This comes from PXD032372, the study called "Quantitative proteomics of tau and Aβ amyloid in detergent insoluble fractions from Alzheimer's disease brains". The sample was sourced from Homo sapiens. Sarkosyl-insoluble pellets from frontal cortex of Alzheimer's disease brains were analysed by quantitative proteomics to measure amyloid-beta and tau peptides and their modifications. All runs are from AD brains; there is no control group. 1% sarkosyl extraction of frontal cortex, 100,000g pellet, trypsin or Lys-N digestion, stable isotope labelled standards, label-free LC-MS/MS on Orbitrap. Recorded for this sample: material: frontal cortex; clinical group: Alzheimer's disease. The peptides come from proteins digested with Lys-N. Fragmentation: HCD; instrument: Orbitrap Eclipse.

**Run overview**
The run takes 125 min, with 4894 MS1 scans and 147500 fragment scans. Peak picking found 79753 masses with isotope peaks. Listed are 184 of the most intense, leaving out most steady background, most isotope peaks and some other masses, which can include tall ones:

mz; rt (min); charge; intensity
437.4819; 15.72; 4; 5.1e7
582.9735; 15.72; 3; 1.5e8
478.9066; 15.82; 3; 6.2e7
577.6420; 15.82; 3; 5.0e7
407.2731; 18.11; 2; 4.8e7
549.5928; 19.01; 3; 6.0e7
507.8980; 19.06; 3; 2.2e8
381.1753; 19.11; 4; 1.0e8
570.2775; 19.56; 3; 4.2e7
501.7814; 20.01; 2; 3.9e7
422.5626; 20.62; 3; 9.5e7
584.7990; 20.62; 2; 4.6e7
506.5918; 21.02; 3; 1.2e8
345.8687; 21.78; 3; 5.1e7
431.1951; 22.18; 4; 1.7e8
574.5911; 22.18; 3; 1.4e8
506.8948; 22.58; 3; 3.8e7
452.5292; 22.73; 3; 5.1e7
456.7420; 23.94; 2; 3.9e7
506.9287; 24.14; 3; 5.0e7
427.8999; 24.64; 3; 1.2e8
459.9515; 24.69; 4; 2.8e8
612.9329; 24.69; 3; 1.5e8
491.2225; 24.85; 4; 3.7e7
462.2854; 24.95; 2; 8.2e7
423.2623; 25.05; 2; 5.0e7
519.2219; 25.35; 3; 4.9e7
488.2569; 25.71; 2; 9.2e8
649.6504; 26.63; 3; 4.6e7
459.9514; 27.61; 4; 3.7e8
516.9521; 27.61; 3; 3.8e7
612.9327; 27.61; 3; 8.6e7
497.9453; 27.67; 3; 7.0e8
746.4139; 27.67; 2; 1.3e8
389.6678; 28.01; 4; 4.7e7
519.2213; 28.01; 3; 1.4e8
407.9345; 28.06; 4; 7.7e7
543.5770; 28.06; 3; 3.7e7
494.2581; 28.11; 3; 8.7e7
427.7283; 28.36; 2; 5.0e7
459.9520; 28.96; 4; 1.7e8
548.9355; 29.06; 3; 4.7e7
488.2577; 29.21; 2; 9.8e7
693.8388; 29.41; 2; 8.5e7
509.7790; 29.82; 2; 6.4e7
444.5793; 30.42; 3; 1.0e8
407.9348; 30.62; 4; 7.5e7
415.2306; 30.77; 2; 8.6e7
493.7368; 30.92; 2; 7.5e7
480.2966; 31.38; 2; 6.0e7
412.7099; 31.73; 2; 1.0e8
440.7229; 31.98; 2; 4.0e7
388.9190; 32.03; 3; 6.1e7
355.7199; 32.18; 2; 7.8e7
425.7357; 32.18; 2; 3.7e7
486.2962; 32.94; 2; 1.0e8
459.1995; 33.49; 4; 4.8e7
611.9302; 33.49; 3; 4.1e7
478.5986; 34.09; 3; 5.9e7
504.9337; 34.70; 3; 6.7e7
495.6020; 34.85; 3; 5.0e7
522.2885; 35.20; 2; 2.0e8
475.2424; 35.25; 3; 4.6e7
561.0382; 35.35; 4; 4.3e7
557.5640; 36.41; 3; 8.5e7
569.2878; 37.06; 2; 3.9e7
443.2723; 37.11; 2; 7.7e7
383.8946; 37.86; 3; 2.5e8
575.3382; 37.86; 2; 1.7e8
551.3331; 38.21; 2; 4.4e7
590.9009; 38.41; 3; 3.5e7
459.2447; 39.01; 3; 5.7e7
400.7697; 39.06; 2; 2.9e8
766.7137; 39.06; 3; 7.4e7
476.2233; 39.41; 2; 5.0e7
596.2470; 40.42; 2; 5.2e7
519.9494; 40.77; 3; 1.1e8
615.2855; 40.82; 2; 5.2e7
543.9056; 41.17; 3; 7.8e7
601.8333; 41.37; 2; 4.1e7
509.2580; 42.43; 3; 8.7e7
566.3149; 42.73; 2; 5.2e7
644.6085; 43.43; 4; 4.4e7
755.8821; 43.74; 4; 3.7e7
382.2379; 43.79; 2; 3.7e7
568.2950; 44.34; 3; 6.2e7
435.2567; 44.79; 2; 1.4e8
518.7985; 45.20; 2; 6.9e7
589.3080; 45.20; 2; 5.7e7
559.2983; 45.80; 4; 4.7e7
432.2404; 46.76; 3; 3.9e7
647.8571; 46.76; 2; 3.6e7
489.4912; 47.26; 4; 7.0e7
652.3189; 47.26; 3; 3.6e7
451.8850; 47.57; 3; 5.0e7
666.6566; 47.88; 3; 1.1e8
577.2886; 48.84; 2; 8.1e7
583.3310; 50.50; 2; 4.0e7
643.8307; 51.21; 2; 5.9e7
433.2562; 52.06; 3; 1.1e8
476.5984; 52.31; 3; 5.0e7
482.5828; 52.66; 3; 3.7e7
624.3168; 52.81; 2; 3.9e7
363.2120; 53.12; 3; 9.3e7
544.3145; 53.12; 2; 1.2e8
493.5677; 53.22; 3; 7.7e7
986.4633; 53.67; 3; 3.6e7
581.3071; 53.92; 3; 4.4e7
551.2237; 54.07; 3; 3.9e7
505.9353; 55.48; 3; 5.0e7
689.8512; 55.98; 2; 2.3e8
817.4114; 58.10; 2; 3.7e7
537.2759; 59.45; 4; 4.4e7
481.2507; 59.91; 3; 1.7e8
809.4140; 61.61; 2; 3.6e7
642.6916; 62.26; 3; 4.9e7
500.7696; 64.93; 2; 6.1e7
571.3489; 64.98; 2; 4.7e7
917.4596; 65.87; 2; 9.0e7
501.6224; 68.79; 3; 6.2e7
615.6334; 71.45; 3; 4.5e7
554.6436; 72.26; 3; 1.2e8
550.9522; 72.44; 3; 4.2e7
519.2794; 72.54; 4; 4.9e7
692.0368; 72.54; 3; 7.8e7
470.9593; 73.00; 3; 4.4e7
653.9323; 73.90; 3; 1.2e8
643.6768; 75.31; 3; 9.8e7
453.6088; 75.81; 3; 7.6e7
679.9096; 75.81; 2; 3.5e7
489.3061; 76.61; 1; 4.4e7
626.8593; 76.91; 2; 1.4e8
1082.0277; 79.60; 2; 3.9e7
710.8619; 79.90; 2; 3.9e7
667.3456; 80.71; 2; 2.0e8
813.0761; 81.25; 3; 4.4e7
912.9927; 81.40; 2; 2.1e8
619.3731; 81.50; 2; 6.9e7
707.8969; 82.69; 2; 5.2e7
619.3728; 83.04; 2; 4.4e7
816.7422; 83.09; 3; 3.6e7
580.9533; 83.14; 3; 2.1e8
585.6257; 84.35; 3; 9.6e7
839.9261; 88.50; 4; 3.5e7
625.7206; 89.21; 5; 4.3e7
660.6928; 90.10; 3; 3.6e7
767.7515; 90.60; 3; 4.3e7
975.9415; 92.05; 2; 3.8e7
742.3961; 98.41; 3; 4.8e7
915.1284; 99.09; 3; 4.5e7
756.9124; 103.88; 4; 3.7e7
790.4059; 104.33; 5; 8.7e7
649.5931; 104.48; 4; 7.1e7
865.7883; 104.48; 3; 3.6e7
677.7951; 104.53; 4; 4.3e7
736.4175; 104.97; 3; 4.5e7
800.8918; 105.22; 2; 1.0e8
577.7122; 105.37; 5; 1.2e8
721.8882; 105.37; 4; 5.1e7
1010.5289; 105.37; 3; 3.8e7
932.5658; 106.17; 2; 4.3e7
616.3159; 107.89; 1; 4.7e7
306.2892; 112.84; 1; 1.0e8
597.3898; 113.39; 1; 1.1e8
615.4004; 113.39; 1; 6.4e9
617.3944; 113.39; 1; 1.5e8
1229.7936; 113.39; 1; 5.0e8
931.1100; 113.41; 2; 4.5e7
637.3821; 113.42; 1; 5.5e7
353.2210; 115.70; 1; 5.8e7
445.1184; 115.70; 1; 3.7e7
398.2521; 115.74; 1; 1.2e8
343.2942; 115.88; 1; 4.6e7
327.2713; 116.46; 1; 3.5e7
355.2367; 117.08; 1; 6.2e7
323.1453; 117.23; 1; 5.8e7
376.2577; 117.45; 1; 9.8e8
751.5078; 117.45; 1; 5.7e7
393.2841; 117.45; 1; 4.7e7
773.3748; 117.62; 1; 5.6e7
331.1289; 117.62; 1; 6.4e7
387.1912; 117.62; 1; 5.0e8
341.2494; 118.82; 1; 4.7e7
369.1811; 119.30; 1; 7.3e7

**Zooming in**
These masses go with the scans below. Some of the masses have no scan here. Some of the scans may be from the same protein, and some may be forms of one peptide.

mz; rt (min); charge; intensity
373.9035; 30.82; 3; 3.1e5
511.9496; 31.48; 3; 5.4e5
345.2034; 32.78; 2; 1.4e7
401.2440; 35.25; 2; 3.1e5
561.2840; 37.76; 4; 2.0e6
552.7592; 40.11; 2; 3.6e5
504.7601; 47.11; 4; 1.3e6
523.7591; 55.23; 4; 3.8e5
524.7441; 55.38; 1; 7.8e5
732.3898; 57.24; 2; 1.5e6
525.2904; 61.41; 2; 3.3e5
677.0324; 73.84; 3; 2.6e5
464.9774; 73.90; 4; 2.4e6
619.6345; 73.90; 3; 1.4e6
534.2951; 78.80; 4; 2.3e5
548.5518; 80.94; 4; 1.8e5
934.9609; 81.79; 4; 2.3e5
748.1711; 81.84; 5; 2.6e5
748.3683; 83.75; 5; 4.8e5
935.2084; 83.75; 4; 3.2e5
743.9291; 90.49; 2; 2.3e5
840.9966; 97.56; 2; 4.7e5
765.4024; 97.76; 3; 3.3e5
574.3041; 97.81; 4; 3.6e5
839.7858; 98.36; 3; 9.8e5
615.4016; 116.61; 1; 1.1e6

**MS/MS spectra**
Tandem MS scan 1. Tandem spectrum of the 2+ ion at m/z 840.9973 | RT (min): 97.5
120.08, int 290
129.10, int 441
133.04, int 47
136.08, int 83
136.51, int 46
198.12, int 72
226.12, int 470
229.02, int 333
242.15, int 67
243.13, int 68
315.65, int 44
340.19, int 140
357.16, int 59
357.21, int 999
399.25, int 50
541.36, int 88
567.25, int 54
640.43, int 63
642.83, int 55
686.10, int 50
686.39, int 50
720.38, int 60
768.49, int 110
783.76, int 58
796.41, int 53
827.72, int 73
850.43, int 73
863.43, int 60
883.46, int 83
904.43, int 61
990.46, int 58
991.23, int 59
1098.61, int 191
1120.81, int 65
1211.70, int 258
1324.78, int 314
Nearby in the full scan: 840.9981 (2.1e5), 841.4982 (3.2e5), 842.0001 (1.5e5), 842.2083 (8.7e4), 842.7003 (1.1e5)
Identified fragments: 357.21 y3+ +PQL; 541.36 b5+; 640.43 b6+ +V; 768.49 b8+ +GA; 1098.61 b11+ +SQD; 1211.70 b12+ +I; 1324.78 b13+ +I; 242.15 y2-H2O+; 243.13 y2-NH3+; 340.19 y3-NH3+; 198.12 internal PQ-CO; 226.12 internal PQ
Peptide call: KVTLVVGASQDIIPQL
Reliability: 0.90
From: Catechol O-methyltransferase (COMT, P21964)

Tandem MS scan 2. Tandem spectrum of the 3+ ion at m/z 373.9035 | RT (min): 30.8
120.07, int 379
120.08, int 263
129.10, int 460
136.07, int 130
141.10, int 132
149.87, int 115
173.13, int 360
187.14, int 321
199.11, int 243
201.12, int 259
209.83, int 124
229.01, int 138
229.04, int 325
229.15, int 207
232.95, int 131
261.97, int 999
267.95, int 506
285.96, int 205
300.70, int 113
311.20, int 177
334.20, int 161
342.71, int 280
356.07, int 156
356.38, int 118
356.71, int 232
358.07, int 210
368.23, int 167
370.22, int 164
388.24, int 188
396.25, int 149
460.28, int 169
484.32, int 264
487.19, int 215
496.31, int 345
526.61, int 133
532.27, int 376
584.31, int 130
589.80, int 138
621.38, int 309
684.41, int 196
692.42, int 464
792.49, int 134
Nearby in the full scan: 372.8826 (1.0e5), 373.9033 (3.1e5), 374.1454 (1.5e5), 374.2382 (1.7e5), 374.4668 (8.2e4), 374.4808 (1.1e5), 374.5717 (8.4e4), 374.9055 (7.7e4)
Identified fragments: 229.15 y2+ +PL; 484.32 y4+ +RV; 621.38 y5+ +H; 311.20 y5++; 692.42 y6+ +A; 396.25 y7++ +V; 496.31 y9++ +SL; 792.49 b7+; 199.11 b2-NH3+; 388.24 b7-NH3++; 368.23 p-NH3+++
Peptide call: KSLVAHRVPL
Reliability: 0.99
From: Misshapen-like kinase 1 (MINK1, Q8N4C8)

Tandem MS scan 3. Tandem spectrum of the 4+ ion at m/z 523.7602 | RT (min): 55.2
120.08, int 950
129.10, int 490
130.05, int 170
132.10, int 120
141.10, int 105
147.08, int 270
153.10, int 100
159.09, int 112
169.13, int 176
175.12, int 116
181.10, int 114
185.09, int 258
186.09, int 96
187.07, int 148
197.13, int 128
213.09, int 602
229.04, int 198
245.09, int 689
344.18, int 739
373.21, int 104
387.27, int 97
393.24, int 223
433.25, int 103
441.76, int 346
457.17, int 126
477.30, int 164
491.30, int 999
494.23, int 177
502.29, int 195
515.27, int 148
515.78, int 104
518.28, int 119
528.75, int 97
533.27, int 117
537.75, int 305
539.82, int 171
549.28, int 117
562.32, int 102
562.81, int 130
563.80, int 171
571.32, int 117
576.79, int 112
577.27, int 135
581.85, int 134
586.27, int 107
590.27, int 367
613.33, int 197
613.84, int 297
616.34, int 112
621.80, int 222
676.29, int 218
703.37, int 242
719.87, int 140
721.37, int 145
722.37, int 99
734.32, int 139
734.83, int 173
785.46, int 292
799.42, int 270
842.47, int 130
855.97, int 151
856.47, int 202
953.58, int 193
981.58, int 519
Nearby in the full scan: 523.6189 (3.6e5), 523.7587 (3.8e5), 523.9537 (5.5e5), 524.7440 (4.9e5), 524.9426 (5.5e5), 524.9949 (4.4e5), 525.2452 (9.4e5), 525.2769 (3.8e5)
Identified fragments: 175.12 y1+ +R; 387.27 y3+ +VI; 502.29 y4+ +D; 616.34 y5+ +N; 703.37 y6+ +S; 494.23 b8++; 537.75 b9++ +S; 586.27 b10++ +P; 621.80 b11++ +A; 528.75 b9-H2O++; 577.27 b10-H2O++; 120.08 imm(F); 159.09 imm(W)
Peptide call: KEARNSWDSPAFSNDVIR
Reliability: 0.99
From: IQ motif and SEC7 domain-containing protein 1 (IQSEC1, Q6DN90)

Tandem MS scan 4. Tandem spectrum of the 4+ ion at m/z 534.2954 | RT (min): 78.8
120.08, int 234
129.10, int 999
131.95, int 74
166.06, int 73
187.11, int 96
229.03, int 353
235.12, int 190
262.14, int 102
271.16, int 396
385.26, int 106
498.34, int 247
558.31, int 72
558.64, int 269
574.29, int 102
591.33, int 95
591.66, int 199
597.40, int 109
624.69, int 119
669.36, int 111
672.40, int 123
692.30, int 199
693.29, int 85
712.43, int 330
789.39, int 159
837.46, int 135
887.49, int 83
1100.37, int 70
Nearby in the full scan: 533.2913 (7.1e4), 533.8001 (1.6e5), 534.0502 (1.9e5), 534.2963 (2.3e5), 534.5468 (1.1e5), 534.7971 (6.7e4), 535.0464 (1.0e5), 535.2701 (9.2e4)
Identified fragments: 385.26 y3+ +LRP; 498.34 y4+ +L; 597.40 y5+ +V; 712.43 y6+ +D; 672.40 y11++; 235.12 b2+ +PH; 692.30 b6+; 574.29 b10++; 120.08 imm(F)
Peptide call: PHIDNDVKLDFKDVLLRP
Reliability: 0.90
From: GMP reductase 2 (GMPR2, Q9P2T1)

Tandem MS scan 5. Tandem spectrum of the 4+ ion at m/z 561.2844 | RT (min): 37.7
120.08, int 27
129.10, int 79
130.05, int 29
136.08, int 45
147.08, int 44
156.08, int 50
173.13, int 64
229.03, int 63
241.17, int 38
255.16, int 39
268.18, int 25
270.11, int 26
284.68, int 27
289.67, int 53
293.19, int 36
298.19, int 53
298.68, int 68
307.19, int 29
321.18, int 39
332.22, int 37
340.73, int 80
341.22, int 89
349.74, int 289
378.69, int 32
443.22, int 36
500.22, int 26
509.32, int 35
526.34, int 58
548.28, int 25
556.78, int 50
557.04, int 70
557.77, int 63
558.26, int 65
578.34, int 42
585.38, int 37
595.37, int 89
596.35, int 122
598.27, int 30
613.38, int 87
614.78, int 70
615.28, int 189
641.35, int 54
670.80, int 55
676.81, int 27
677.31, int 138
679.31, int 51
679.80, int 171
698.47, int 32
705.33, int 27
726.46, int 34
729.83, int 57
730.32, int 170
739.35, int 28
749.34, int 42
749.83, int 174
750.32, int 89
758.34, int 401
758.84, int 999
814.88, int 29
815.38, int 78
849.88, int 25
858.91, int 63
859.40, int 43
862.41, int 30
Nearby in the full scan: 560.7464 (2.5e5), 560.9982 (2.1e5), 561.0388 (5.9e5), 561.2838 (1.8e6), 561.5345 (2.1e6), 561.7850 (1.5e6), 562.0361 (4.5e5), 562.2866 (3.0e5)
Identified fragments: 526.34 b4+; 726.46 b6+ +LS; 130.05 y1-H2O+; 120.08 b2-H2O++; 509.32 b4-NH3+; 255.16 b4-NH3++; 698.47 a6+; 556.78 p-H2O++++; 557.04 p-NH3++++; 136.08 imm(Y)
Peptide call: KQRLLSGNYSFIPDAMTATE
Reliability: 0.60
From: MutS protein homolog 5 (MSH5, O43196), if the peptide is right

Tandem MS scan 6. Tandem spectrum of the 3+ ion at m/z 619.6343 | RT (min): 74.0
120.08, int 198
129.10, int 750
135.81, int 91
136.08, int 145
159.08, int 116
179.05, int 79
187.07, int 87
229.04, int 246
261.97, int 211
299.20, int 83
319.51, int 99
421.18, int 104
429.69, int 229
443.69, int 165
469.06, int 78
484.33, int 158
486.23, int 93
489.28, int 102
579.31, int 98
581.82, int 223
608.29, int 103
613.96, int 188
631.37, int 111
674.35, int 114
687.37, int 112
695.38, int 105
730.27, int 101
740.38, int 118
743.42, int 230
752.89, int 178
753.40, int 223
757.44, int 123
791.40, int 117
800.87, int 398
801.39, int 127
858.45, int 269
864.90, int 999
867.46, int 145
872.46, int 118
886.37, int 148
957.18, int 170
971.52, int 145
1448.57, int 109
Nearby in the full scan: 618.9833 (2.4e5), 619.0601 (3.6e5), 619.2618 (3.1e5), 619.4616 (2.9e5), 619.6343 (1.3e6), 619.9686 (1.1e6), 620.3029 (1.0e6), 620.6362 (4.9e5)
Identified fragments: 179.05 y1+ +C[Carbamidomethyl]; 867.46 y6+; 800.87 y12++; 864.90 y13++ +K; 129.10 b2++ +KK; 613.96 p-NH3+++; 136.08 imm(Y)
Peptide call: KKC[Carbamidomethyl]GC[Carbamidomethyl]ENLQLRKYC[Carbamidomethyl]
Reliability: 0.85
From: Zinc finger protein 492 (ZNF492, Q9P255)

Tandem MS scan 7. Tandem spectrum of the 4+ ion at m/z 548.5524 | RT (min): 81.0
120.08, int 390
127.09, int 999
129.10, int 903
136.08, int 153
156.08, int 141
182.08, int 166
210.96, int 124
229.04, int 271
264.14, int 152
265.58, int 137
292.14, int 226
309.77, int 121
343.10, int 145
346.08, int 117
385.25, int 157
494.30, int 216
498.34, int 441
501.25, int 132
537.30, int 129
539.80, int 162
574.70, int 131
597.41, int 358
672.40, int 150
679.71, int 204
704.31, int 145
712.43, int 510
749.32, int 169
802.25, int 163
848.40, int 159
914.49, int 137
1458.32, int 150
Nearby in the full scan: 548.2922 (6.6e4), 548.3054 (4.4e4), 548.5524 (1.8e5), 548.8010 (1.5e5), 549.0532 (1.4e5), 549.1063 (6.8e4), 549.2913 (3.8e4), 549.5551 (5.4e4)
Against scan 4, the neutral mass is about 57.03 Da heavier. Recurring here: that scan's y3+, y4+, y5+, y6+ and y11++. Moved by the same mass: that scan's b2+ to 292.14, b6+ to 749.32.
Identified fragments: 385.25 y3+ +LRP; 498.34 y4+ +L; 597.41 y5+ +V; 712.43 y6+ +D; 494.30 y8++ +FK; 672.40 y11++ +KLD; 679.71 y17+++; 292.14 b2+ +[Carbamidomethyl]-PH; 749.32 b6+; 848.40 b7+ +V; 127.09 a1+; 264.14 a2+; 120.08 imm(F)
Peptide call: [Carbamidomethyl]-PHIDNDVKLDFKDVLLRP
Reliability: 0.50
Next best: PH[Carbamidomethyl]IDNDVKLDFKDVLLRP - 0.35
From: GMP reductase 2 (GMPR2, Q9P2T1)

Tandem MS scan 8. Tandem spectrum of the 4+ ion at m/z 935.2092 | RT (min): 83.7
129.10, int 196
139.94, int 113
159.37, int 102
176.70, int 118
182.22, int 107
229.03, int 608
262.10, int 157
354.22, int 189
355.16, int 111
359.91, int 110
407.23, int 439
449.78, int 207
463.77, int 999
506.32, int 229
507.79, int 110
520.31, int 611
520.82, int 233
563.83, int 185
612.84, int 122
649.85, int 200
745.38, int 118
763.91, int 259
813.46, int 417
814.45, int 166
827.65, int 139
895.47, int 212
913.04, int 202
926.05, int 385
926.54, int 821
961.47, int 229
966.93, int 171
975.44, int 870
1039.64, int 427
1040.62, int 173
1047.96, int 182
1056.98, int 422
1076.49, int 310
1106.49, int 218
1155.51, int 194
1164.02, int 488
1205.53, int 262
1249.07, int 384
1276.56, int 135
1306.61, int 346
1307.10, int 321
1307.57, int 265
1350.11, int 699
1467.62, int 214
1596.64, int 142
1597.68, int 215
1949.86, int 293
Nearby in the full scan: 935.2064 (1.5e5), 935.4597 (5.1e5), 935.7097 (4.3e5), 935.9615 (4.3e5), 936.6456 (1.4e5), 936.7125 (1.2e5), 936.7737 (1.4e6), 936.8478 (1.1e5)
Identified fragments: 262.10 y2+ +NE; 745.38 y6+; 961.47 y8+ +SE; 1076.49 y9+ +D; 1205.53 y10+ +E; 1467.62 y12+ +FD; 1596.64 y13+ +E; 1949.86 y16+ +PQK; 975.44 y16++; 1056.98 y17++ +Y; 1106.49 y18++ +V; 1164.02 y19++ +D; 1249.07 y21++ +GI; 1350.11 y23++ +SN[Deamidated]; 813.46 b7+; 407.23 b7++; 926.54 b8+ +L; 463.77 b8++; 1039.64 b9+ +L; 520.31 b9++; 563.83 b10++ +S; 649.85 b12++ +N[Deamidated]G; 763.91 b14++ +ID; 966.93 y16-NH3++; 1047.96 y17-H2O++; 1155.51 y19-NH3++; 612.84 b11-NH3++; 354.22 internal PQK
Peptide call: KQRITADLLSN[Deamidated]GIDVYPQKEFDEDSEDRLVNE
Reliability: 0.95
From: Septin-9 (SEPTIN9, Q9UHD8)

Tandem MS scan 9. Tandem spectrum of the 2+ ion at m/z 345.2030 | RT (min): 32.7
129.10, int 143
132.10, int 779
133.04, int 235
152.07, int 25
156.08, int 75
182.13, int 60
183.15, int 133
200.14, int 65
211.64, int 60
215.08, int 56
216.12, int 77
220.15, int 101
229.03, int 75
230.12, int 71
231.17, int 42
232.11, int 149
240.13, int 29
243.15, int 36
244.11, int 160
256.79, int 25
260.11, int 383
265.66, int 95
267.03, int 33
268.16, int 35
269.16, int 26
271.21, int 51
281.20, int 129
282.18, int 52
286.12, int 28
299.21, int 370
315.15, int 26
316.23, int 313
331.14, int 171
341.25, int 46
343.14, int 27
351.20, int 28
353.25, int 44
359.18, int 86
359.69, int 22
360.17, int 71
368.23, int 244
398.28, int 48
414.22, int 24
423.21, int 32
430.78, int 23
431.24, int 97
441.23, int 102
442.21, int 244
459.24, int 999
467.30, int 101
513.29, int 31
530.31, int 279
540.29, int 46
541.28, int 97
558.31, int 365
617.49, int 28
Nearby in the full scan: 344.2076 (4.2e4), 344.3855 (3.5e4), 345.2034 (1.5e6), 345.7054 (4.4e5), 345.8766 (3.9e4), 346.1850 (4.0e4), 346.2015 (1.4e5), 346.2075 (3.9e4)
Identified fragments: no assignments
Peptide call: none found

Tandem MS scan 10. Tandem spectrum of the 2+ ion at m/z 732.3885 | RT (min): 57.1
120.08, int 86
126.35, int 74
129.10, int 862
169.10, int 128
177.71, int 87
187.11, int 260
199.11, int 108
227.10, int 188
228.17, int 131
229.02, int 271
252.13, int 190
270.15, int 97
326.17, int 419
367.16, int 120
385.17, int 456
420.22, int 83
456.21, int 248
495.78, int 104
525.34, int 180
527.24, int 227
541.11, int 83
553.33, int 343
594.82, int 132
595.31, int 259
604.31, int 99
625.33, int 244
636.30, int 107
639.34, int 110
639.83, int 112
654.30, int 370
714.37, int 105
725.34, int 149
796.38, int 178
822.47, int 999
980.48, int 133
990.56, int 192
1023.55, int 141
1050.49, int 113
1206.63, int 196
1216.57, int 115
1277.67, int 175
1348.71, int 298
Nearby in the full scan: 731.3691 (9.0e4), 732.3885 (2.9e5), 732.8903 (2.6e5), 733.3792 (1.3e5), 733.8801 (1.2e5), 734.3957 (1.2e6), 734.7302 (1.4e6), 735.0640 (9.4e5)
Identified fragments: 187.11 y2+ +AP; 228.17 b2+ +KV; 553.33 b5+ +PEV; 822.47 b8+ +PTA; 990.56 b10+ +PA; 495.78 b10++; 1206.63 b12+ +TD; 1277.67 b13+ +A; 639.34 b13++; 1348.71 b14+ +A; 169.10 y2-H2O+; 456.21 y5-H2O+; 527.24 y6-H2O+; 796.38 y9-H2O+; 594.82 b12-H2O++; 595.31 b12-NH3++; 525.34 a5+; 199.11 internal PT; 227.10 internal PE; 326.17 internal VPE; 385.17 internal PATD
Peptide call: KVPEVPTAPATDAAP
Reliability: 0.99
From: Septin-9 (SEPTIN9, Q9UHD8)

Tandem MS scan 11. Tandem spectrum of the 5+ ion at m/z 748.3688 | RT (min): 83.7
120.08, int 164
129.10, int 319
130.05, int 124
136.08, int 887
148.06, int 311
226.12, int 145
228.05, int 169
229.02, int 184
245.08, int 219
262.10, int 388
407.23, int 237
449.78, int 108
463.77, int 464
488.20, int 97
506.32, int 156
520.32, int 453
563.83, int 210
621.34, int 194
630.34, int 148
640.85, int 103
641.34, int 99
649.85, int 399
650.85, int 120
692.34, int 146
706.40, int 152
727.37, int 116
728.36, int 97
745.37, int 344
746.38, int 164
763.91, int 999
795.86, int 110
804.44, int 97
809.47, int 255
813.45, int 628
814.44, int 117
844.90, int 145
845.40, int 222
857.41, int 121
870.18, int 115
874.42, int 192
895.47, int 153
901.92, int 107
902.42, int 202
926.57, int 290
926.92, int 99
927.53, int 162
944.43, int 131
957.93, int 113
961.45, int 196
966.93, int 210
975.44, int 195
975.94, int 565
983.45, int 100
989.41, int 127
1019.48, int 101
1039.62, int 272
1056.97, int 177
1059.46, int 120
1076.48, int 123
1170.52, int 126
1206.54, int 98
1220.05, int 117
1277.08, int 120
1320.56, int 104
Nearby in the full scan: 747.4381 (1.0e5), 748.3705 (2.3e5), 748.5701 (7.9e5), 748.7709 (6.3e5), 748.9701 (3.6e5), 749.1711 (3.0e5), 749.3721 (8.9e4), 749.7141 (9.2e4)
Same neutral mass as scan 8, in a different charge state and at about the same time. Recurring here: scan 8's b10++, b12++, b14++, y2+, y8+, y9+, y16++ and y17++.
Identified fragments: 148.06 y1+ +E; 262.10 y2+ +N; 874.42 y7+; 961.45 y8+ +S; 1076.48 y9+ +D; 1320.56 y11+ +DE; 926.92 y15++; 975.44 y16++ +P; 1056.97 y17++ +Y; 813.45 b7+; 407.23 b7++; 463.77 b8++ +L; 1039.62 b9+ +L; 520.32 b9++; 563.83 b10++ +S; 621.34 b11++ +N[Deamidated]; 649.85 b12++ +G; 706.40 b13++ +I; 763.91 b14++ +D; 130.05 y1-H2O+; 245.08 y2-NH3+; 727.37 y6-H2O+; 728.36 y6-NH3+; 944.43 y8-NH3+; 1059.46 y9-NH3+; 966.93 y16-NH3++; 120.08 b2-H2O++; 640.85 b12-H2O++; 641.34 b12-NH3++; 804.44 b15-H2O++; 226.12 internal PQ; 136.08 imm(Y)
Peptide call: KQRITADLLSN[Deamidated]GIDVYPQKEFDEDSEDRLVNE
Reliability: 0.98
From: Septin-9 (SEPTIN9, Q9UHD8)

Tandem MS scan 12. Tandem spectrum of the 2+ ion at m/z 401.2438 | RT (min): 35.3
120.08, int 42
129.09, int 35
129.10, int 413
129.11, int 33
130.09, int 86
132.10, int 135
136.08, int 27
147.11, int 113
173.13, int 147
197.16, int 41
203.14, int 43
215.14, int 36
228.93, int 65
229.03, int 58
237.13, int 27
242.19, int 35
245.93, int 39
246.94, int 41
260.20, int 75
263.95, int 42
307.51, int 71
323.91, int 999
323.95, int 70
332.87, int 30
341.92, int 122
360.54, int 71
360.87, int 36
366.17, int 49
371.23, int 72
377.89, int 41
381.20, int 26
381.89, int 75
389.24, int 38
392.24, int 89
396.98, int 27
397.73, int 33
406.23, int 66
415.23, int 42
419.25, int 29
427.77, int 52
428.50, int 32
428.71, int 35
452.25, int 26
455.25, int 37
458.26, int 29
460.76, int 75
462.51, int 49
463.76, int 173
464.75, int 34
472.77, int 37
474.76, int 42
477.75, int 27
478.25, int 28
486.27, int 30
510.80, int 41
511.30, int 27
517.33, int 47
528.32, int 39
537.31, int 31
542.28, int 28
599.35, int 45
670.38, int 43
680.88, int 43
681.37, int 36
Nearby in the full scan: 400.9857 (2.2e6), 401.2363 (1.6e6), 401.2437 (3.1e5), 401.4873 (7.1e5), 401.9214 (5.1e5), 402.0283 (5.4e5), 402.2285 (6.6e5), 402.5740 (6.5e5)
Identified fragments: 132.10 y1+ +I; 203.14 y2+ +A; 415.23 b4+; 528.32 b5+ +L; 599.35 b6+ +A; 670.38 b7+ +A; 392.24 p-H2O++
Peptide call: KTGQLAAI
Reliability: 0.60
From: Misshapen-like kinase 1 (MINK1, Q8N4C8) (or a close relative), if the peptide is right

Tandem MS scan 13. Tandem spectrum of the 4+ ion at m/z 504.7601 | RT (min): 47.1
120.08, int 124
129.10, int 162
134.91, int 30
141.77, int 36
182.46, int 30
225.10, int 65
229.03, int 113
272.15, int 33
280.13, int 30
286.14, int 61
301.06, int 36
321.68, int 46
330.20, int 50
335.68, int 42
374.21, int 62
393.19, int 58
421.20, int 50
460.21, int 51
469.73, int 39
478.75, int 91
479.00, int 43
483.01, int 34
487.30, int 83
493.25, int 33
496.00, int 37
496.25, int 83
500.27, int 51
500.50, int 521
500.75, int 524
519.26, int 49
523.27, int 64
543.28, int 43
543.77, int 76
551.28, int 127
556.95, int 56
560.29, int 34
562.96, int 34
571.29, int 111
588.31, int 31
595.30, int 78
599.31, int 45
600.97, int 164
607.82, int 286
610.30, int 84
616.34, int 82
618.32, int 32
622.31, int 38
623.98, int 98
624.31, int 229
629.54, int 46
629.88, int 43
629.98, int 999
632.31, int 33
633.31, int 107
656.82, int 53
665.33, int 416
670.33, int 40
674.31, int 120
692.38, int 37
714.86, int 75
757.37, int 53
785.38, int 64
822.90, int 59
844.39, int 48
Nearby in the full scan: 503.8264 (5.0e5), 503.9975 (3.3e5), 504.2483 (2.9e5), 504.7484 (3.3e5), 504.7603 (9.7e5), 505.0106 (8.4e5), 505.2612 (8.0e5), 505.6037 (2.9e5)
Identified fragments: 523.27 y4+; 610.30 y5+ +S; 757.37 y6+ +F; 844.39 y7+ +S; 500.75 y8++ +R; 551.28 y9++ +T; 607.82 y10++ +L; 665.33 y11++ +D; 714.86 y12++ +V; 822.90 y14++ +SE; 600.97 y15+++ +R; 629.98 y16+++ +S; 588.31 b5+; 599.31 y10-NH3++; 656.82 y11-NH3++; 571.29 b5-NH3+; 286.14 b5-NH3++; 335.68 b6-NH3++; 785.38 b7-NH3+; 393.19 b7-NH3++; 500.27 p-H2O++++; 500.50 p-NH3++++; 460.21 internal SRSE; 120.08 imm(F)
Peptide call: KSRSEVDLTRSFSFRNS
Reliability: 0.99
From: GMP reductase 2 (GMPR2, Q9P2T1)

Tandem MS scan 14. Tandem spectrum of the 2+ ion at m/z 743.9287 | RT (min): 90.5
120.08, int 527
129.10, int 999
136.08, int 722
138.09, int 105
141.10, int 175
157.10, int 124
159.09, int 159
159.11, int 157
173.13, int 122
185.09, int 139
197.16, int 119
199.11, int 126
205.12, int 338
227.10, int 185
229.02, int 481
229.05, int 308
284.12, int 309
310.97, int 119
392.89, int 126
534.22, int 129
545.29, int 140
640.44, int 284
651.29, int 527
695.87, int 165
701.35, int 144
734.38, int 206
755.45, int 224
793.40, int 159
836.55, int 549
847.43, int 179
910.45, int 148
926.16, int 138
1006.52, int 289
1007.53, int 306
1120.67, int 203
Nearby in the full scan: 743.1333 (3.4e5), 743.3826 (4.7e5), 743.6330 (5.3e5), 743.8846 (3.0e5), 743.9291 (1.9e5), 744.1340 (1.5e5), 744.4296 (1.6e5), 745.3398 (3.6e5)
Identified fragments: 205.12 y2+ +SV; 651.29 y6+; 847.43 y8+ +PV; 640.44 b6+; 836.55 b8+ +PV; 284.12 internal PEG; 534.22 internal PEGYS; 136.08 imm(Y)
Peptide call: KLLSVVPVPEGYSV
Reliability: 0.60
From: Adipose-secreted signaling protein (ADISSP, Q9GZN8), if the peptide is right

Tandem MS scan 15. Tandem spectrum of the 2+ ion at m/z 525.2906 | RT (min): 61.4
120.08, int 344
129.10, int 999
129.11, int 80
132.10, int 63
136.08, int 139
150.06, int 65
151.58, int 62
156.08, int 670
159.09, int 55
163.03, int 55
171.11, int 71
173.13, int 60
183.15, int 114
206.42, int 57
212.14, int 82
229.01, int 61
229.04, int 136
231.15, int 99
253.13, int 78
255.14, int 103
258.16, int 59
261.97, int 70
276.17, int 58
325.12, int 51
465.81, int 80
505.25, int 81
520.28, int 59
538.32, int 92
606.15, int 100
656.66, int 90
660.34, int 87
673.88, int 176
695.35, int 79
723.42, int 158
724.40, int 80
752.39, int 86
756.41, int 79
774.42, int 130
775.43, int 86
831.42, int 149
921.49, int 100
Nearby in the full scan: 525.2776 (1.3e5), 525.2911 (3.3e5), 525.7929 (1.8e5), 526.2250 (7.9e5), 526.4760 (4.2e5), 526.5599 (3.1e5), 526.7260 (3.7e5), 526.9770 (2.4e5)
Identified fragments: 156.08 y1+ +H; 255.14 y2+ +V; 774.42 y7+; 921.49 y8+ +F; 276.17 b2+ +KF; 724.40 b6+; 756.41 y7-H2O+; 258.16 b2-H2O+; 120.08 imm(F)
Peptide call: KFSLFTAVH
Reliability: 0.99
From: GMP reductase 2 (GMPR2, Q9P2T1)

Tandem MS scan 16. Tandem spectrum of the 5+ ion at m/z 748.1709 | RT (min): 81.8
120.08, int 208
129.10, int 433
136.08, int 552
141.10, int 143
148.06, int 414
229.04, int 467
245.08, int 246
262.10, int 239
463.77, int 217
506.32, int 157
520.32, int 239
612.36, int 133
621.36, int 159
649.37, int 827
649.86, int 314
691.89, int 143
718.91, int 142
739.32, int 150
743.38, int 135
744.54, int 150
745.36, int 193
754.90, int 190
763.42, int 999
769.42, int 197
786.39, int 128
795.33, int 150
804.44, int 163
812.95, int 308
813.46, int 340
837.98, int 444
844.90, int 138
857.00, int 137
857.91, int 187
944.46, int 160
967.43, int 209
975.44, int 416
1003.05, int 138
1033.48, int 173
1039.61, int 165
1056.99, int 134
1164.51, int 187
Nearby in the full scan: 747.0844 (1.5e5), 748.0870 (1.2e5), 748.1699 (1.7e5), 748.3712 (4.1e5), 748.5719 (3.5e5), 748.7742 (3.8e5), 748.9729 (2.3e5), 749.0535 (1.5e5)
Against scan 11, this peptide measures about 0.99 Da lighter. The peaks in common include scan 11's b7+, b8++, b9+, b9++, y1+, y2+ and y16++. Moved by the same mass, divided by the ion's charge: scan 11's b12++ to 649.37, b14++ to 763.42.
Identified fragments: 148.06 y1+ +E; 262.10 y2+ +N; 975.44 y16++; 813.46 b7+; 463.77 b8++ +L; 1039.61 b9+ +L; 520.32 b9++; 649.37 b12++ +SNG; 763.42 b14++ +ID; 812.95 b15++ +V; 245.08 y2-NH3+; 120.08 b2-H2O++; 754.90 b14-NH3++; 804.44 b15-NH3++; 136.08 imm(Y)
Peptide call: KQRITADLLSNGIDVYPQKEFDEDSEDRLVNE
Reliability: 0.90
From: Septin-9 (SEPTIN9, Q9UHD8)

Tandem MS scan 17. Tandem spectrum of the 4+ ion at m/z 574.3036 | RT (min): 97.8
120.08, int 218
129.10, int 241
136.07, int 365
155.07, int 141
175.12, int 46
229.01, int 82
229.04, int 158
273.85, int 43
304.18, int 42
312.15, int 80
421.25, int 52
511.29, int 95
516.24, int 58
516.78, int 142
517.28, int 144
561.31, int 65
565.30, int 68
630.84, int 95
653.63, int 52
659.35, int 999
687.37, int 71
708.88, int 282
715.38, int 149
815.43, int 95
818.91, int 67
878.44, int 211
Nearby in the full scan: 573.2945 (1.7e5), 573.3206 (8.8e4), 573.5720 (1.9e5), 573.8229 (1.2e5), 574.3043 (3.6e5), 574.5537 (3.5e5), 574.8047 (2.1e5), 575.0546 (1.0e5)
Identified fragments: 175.12 y1+ +R; 516.78 y8++; 630.84 y10++ +ID; 659.35 y11++ +G; 708.88 y12++ +V; 818.91 y14++ +GY; 511.29 b5+; 715.38 b7+ +FG; 878.44 b8+ +Y; 815.43 y6-NH3+; 565.30 b11-H2O++; 312.15 internal PVD; 516.24 internal PVDFG; 120.08 imm(F); 136.07 imm(Y); 517.28 y8++ iso1
Peptide call: KAPVDFGYVGIDSILEQMRR
Reliability: 0.90
From: Septin-9 (SEPTIN9, Q9UHD8)

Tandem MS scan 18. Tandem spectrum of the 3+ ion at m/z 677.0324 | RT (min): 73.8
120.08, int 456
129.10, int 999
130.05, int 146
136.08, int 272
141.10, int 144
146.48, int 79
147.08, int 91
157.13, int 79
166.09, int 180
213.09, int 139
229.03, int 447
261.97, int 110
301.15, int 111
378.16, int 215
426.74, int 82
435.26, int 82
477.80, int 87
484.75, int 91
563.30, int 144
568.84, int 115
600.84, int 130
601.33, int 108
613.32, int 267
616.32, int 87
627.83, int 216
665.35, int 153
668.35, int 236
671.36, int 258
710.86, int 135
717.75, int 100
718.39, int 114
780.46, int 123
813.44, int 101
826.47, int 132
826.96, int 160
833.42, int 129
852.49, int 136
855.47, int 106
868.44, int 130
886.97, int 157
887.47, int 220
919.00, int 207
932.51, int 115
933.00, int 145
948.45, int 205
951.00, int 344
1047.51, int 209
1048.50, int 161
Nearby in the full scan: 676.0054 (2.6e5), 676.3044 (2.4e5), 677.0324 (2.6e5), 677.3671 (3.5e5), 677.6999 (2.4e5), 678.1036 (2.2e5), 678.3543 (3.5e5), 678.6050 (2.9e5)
Identified fragments: 166.09 y1+ +F; 378.16 y3+ +PD; 718.39 y6+ +RAL; 833.42 y7+ +D; 948.45 y8+ +D; 1047.51 y9+ +V; 710.86 y12++ +M[Oxidation]LL; 886.97 y15++ +VRP; 951.00 y16++ +Q; 435.26 b7++; 826.47 b14++; 932.51 b16++ +PD; 919.00 y16-CH4SO++; 120.08 b2-H2O++; 852.49 b7-NH3+; 426.74 b7-NH3++; 671.36 p-NH3+++; 887.47 y15++ iso1
Peptide call: KQVRPM[Oxidation]LLVDDRALPDF
Reliability: 0.99
From: Haloacid dehalogenase-like hydrolase domain-containing protein 2 (HDHD2, Q9H0R4)

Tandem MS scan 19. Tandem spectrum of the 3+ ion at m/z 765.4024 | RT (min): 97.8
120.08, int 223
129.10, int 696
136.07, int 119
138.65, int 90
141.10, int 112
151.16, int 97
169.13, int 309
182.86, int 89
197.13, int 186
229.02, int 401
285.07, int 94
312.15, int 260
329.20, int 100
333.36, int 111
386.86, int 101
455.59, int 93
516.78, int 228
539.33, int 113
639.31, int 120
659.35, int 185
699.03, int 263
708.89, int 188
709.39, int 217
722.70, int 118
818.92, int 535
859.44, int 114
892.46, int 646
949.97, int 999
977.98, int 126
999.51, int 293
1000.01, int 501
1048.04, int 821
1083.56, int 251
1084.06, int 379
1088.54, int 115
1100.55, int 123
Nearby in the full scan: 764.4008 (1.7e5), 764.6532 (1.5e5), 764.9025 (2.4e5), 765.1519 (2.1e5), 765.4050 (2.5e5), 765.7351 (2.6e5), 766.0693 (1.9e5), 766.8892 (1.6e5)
The same neutral mass as scan 17, at another charge and at about the same time. Recurring here: that scan's y8++, y11++, y12++ and y14++.
Identified fragments: 516.78 y8++; 659.35 y11++ +GID; 708.89 y12++ +V; 818.92 y14++ +GY; 892.46 y15++ +F; 949.97 y16++ +D; 999.51 y17++ +V; 1048.04 y18++ +P; 699.03 y18+++; 1083.56 y19++ +A; 169.13 internal PV-CO; 197.13 internal PV; 312.15 internal PVD; 120.08 imm(F); 136.07 imm(Y); 709.39 y12++ iso1; 1000.01 y17++ iso1; 1084.06 y19++ iso1
Peptide call: KAPVDFGYVGIDSILEQMRR
Reliability: 0.90
From: Septin-9 (SEPTIN9, Q9UHD8)

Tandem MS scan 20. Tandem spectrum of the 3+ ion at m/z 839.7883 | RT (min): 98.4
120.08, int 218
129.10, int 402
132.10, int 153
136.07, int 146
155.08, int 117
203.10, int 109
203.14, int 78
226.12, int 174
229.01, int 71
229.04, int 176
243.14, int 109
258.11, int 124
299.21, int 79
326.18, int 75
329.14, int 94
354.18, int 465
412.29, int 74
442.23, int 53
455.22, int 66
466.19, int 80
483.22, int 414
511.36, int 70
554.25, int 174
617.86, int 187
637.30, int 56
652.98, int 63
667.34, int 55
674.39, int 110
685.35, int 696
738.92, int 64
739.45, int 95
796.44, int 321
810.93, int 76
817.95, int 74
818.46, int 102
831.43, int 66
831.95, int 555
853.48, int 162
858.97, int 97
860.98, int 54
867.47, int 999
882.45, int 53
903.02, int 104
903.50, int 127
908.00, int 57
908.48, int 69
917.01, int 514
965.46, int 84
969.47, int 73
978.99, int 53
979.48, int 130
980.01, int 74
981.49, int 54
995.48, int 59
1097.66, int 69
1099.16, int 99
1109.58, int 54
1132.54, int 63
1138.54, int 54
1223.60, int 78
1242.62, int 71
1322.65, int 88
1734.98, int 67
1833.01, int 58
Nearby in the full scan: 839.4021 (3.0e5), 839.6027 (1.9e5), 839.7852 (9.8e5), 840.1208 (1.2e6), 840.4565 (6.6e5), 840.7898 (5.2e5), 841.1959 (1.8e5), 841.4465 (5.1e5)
Identified fragments: 132.10 y1+ +L; 203.14 y2+ +A; 685.35 y7+; 299.21 b3+ +KAV; 412.29 b4+ +L; 511.36 b5+ +V; 1097.66 b11+; 617.86 b12++ +H; 674.39 b13++ +I; 738.92 b14++ +E; 796.44 b15++ +D; 831.95 b16++ +A; 867.47 b17++ +A; 1833.01 b18+ +V; 917.01 b18++; 442.23 y4-H2O+; 667.34 y7-H2O+; 908.48 y10-H2O+; 995.48 y20-NH3++; 908.00 b18-H2O++; 155.08 internal PG; 226.12 internal PGA; 258.11 internal QE; 329.14 internal AQE; 354.18 internal PGAQ; 483.22 internal PGAQE; 554.25 internal PGAQEA
Peptide call: KAVLVDLSGTLHIEDAAVPGAQEAL
Reliability: 0.99
From: Haloacid dehalogenase-like hydrolase domain-containing protein 2 (HDHD2, Q9H0R4)

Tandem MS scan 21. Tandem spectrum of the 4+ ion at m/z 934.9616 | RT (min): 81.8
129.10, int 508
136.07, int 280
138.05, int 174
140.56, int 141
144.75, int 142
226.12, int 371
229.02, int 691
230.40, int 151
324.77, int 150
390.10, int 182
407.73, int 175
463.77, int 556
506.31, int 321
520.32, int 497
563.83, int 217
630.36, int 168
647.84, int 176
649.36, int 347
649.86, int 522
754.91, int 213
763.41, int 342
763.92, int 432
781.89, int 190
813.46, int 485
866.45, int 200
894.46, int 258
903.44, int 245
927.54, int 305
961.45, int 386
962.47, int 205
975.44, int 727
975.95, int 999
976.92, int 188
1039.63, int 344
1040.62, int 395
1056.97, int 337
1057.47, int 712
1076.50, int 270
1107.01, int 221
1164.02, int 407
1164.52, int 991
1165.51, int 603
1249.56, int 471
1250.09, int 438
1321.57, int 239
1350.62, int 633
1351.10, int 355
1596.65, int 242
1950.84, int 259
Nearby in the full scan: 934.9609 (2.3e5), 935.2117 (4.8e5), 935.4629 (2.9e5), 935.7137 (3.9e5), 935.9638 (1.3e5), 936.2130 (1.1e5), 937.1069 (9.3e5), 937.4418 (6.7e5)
Same neutral mass as scan 16, at another charge and at about the same time. Recurring here: scan 16's b7+, b8++, b9+, b9++, b12++, b14++ and y16++.
Identified fragments: 630.36 y5+; 961.45 y8+ +SED; 1596.65 y13+; 975.44 y16++ +PQK; 1056.97 y17++ +Y; 1164.02 y19++ +DV; 813.46 b7+; 463.77 b8++ +L; 1039.63 b9+ +L; 520.32 b9++; 563.83 b10++ +S; 649.36 b12++ +NG; 763.41 b14++ +ID; 754.91 b14-NH3++; 136.07 imm(Y); 649.86 b12++ iso1; 763.92 b14++ iso1; 975.95 y16++ iso1; 1040.62 b9+ iso1; 1057.47 y17++ iso1; 1164.52 y19++ iso1
Peptide call: KQRITADLLSNGIDVYPQKEFDEDSEDRLVNE
Reliability: 0.90
From: Septin-9 (SEPTIN9, Q9UHD8)

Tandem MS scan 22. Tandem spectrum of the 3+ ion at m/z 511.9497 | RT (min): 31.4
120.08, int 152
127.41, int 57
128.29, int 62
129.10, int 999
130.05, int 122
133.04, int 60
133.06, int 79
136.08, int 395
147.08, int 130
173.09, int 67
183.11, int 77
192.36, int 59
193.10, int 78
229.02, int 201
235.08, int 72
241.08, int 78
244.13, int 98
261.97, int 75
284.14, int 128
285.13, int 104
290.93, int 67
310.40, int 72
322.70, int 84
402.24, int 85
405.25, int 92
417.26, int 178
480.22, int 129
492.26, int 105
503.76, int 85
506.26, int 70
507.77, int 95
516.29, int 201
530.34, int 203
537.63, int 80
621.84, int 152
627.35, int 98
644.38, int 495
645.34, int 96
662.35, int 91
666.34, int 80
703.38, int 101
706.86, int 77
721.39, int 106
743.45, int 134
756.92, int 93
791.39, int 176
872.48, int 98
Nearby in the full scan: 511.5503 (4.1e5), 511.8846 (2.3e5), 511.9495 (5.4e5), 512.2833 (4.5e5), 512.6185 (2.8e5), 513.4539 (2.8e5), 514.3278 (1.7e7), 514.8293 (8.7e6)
Identified fragments: 417.26 y3+ +NRK; 530.34 y4+ +I; 644.38 y5+ +N; 322.70 y5++; 743.45 y6+ +V; 621.84 y10++; 703.38 y11++ +Y; 405.25 b3+ +KYL; 662.35 b5+ +QE; 791.39 b6+ +E; 129.10 y1-H2O+; 627.35 y5-NH3+; 136.08 imm(Y)
Peptide call: KYLQEEVNINRK
Reliability: 0.99
From: Septin-9 (SEPTIN9, Q9UHD8)

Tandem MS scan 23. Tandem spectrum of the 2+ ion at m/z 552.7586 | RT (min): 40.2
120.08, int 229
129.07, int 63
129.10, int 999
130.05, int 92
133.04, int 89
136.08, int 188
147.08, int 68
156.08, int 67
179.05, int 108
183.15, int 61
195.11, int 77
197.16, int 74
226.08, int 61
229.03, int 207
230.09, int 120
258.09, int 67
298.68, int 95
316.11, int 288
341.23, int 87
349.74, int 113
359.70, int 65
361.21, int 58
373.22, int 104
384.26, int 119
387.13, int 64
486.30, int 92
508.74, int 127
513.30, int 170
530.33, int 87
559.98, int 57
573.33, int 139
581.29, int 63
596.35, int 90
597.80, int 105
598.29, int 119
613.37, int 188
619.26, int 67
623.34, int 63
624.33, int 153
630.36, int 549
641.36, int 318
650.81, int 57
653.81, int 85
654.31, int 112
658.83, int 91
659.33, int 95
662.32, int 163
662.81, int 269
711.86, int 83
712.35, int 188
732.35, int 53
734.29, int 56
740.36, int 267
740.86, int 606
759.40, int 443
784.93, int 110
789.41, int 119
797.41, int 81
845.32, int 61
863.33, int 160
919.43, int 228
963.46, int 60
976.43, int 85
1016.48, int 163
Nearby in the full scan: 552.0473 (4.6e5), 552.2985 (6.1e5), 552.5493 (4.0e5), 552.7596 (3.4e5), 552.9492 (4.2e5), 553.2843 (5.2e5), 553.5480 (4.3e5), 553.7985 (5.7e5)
Identified fragments: 179.05 y1+ +C[Carbamidomethyl]; 316.11 y2+ +H; 619.26 y5+ +FGV; 734.29 y6+ +D; 863.33 y7+ +E; 789.41 b7+; 845.32 y7-H2O+; 120.08 imm(F); 133.04 imm(C(cam))
Peptide call: KIEDFGVHC[Carbamidomethyl]
Reliability: 0.90
From: COP9 signalosome complex subunit 5 (COPS5, Q92905)
Probably co-isolated: KAALEQPC[Carbamidomethyl]EGSLTRP, charge 3, m/z 552.95; its peaks: 373.22 y3+; 384.26 b4+; 486.30 y4+; 513.30 b5+; 573.33 y5+; 630.36 y6+; 641.36 b6+; 759.40 y7+; 919.43 y8+; 1016.48 y9+

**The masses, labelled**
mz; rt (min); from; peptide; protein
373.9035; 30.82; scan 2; KSLVAHRVPL; MINK1
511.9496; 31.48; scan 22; KYLQEEVNINRK; SEPTIN9
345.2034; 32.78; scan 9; unlabelled; -
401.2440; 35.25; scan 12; KTGQLAAI (uncertain); MINK1 (or a close relative), if the peptide is right
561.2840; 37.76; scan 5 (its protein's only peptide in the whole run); KQRLLSGNYSFIPDAMTATE (uncertain); MSH5, if the peptide is right (rests on one peptide)
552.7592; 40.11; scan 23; KIEDFGVHC[Carbamidomethyl]; COPS5
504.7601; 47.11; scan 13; KSRSEVDLTRSFSFRNS; GMPR2
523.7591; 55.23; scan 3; KEARNSWDSPAFSNDVIR; IQSEC1
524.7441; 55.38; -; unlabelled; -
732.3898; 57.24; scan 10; KVPEVPTAPATDAAP; SEPTIN9
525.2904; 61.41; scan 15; KFSLFTAVH; GMPR2
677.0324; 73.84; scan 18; KQVRPM[Oxidation]LLVDDRALPDF; HDHD2
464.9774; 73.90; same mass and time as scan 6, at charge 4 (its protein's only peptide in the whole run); KKC[Carbamidomethyl]GC[Carbamidomethyl]ENLQLRKYC[Carbamidomethyl]; ZNF492 (rests on one peptide)
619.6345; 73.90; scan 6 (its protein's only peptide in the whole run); KKC[Carbamidomethyl]GC[Carbamidomethyl]ENLQLRKYC[Carbamidomethyl]; ZNF492 (rests on one peptide)
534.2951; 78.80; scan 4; PHIDNDVKLDFKDVLLRP; GMPR2
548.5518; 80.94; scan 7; [Carbamidomethyl]-PHIDNDVKLDFKDVLLRP (site uncertain); GMPR2
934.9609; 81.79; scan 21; KQRITADLLSNGIDVYPQKEFDEDSEDRLVNE; SEPTIN9
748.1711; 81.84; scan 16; KQRITADLLSNGIDVYPQKEFDEDSEDRLVNE; SEPTIN9
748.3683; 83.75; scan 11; KQRITADLLSN[Deamidated]GIDVYPQKEFDEDSEDRLVNE; SEPTIN9
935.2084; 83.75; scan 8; KQRITADLLSN[Deamidated]GIDVYPQKEFDEDSEDRLVNE; SEPTIN9
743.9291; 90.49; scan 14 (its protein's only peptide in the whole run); KLLSVVPVPEGYSV (uncertain); ADISSP, if the peptide is right (rests on one peptide)
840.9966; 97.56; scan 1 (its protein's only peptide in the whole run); KVTLVVGASQDIIPQL; COMT (rests on one peptide)
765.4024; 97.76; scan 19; KAPVDFGYVGIDSILEQMRR; SEPTIN9
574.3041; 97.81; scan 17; KAPVDFGYVGIDSILEQMRR; SEPTIN9
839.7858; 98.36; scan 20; KAVLVDLSGTLHIEDAAVPGAQEAL; HDHD2
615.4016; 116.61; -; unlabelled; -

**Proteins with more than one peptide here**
- Scans 4, 7, 13 and 15: 3 peptides of GMP reductase 2 (GMPR2, Q9P2T1). These scans cover residues 2-19, 25-41 and 69-77 of its 348 residues.
- Scans 8, 10, 11, 16, 17, 19, 21 and 22: 4 peptides of Septin-9 (SEPTIN9, Q9UHD8). These scans cover residues 171-185, 271-290, 389-400 and 458-489 of its 586 residues.
- Scans 18 and 20: 2 peptides of Haloacid dehalogenase-like hydrolase domain-containing protein 2 (HDHD2, Q9H0R4). These scans cover residues 8-32 and 86-102 of its 259 residues.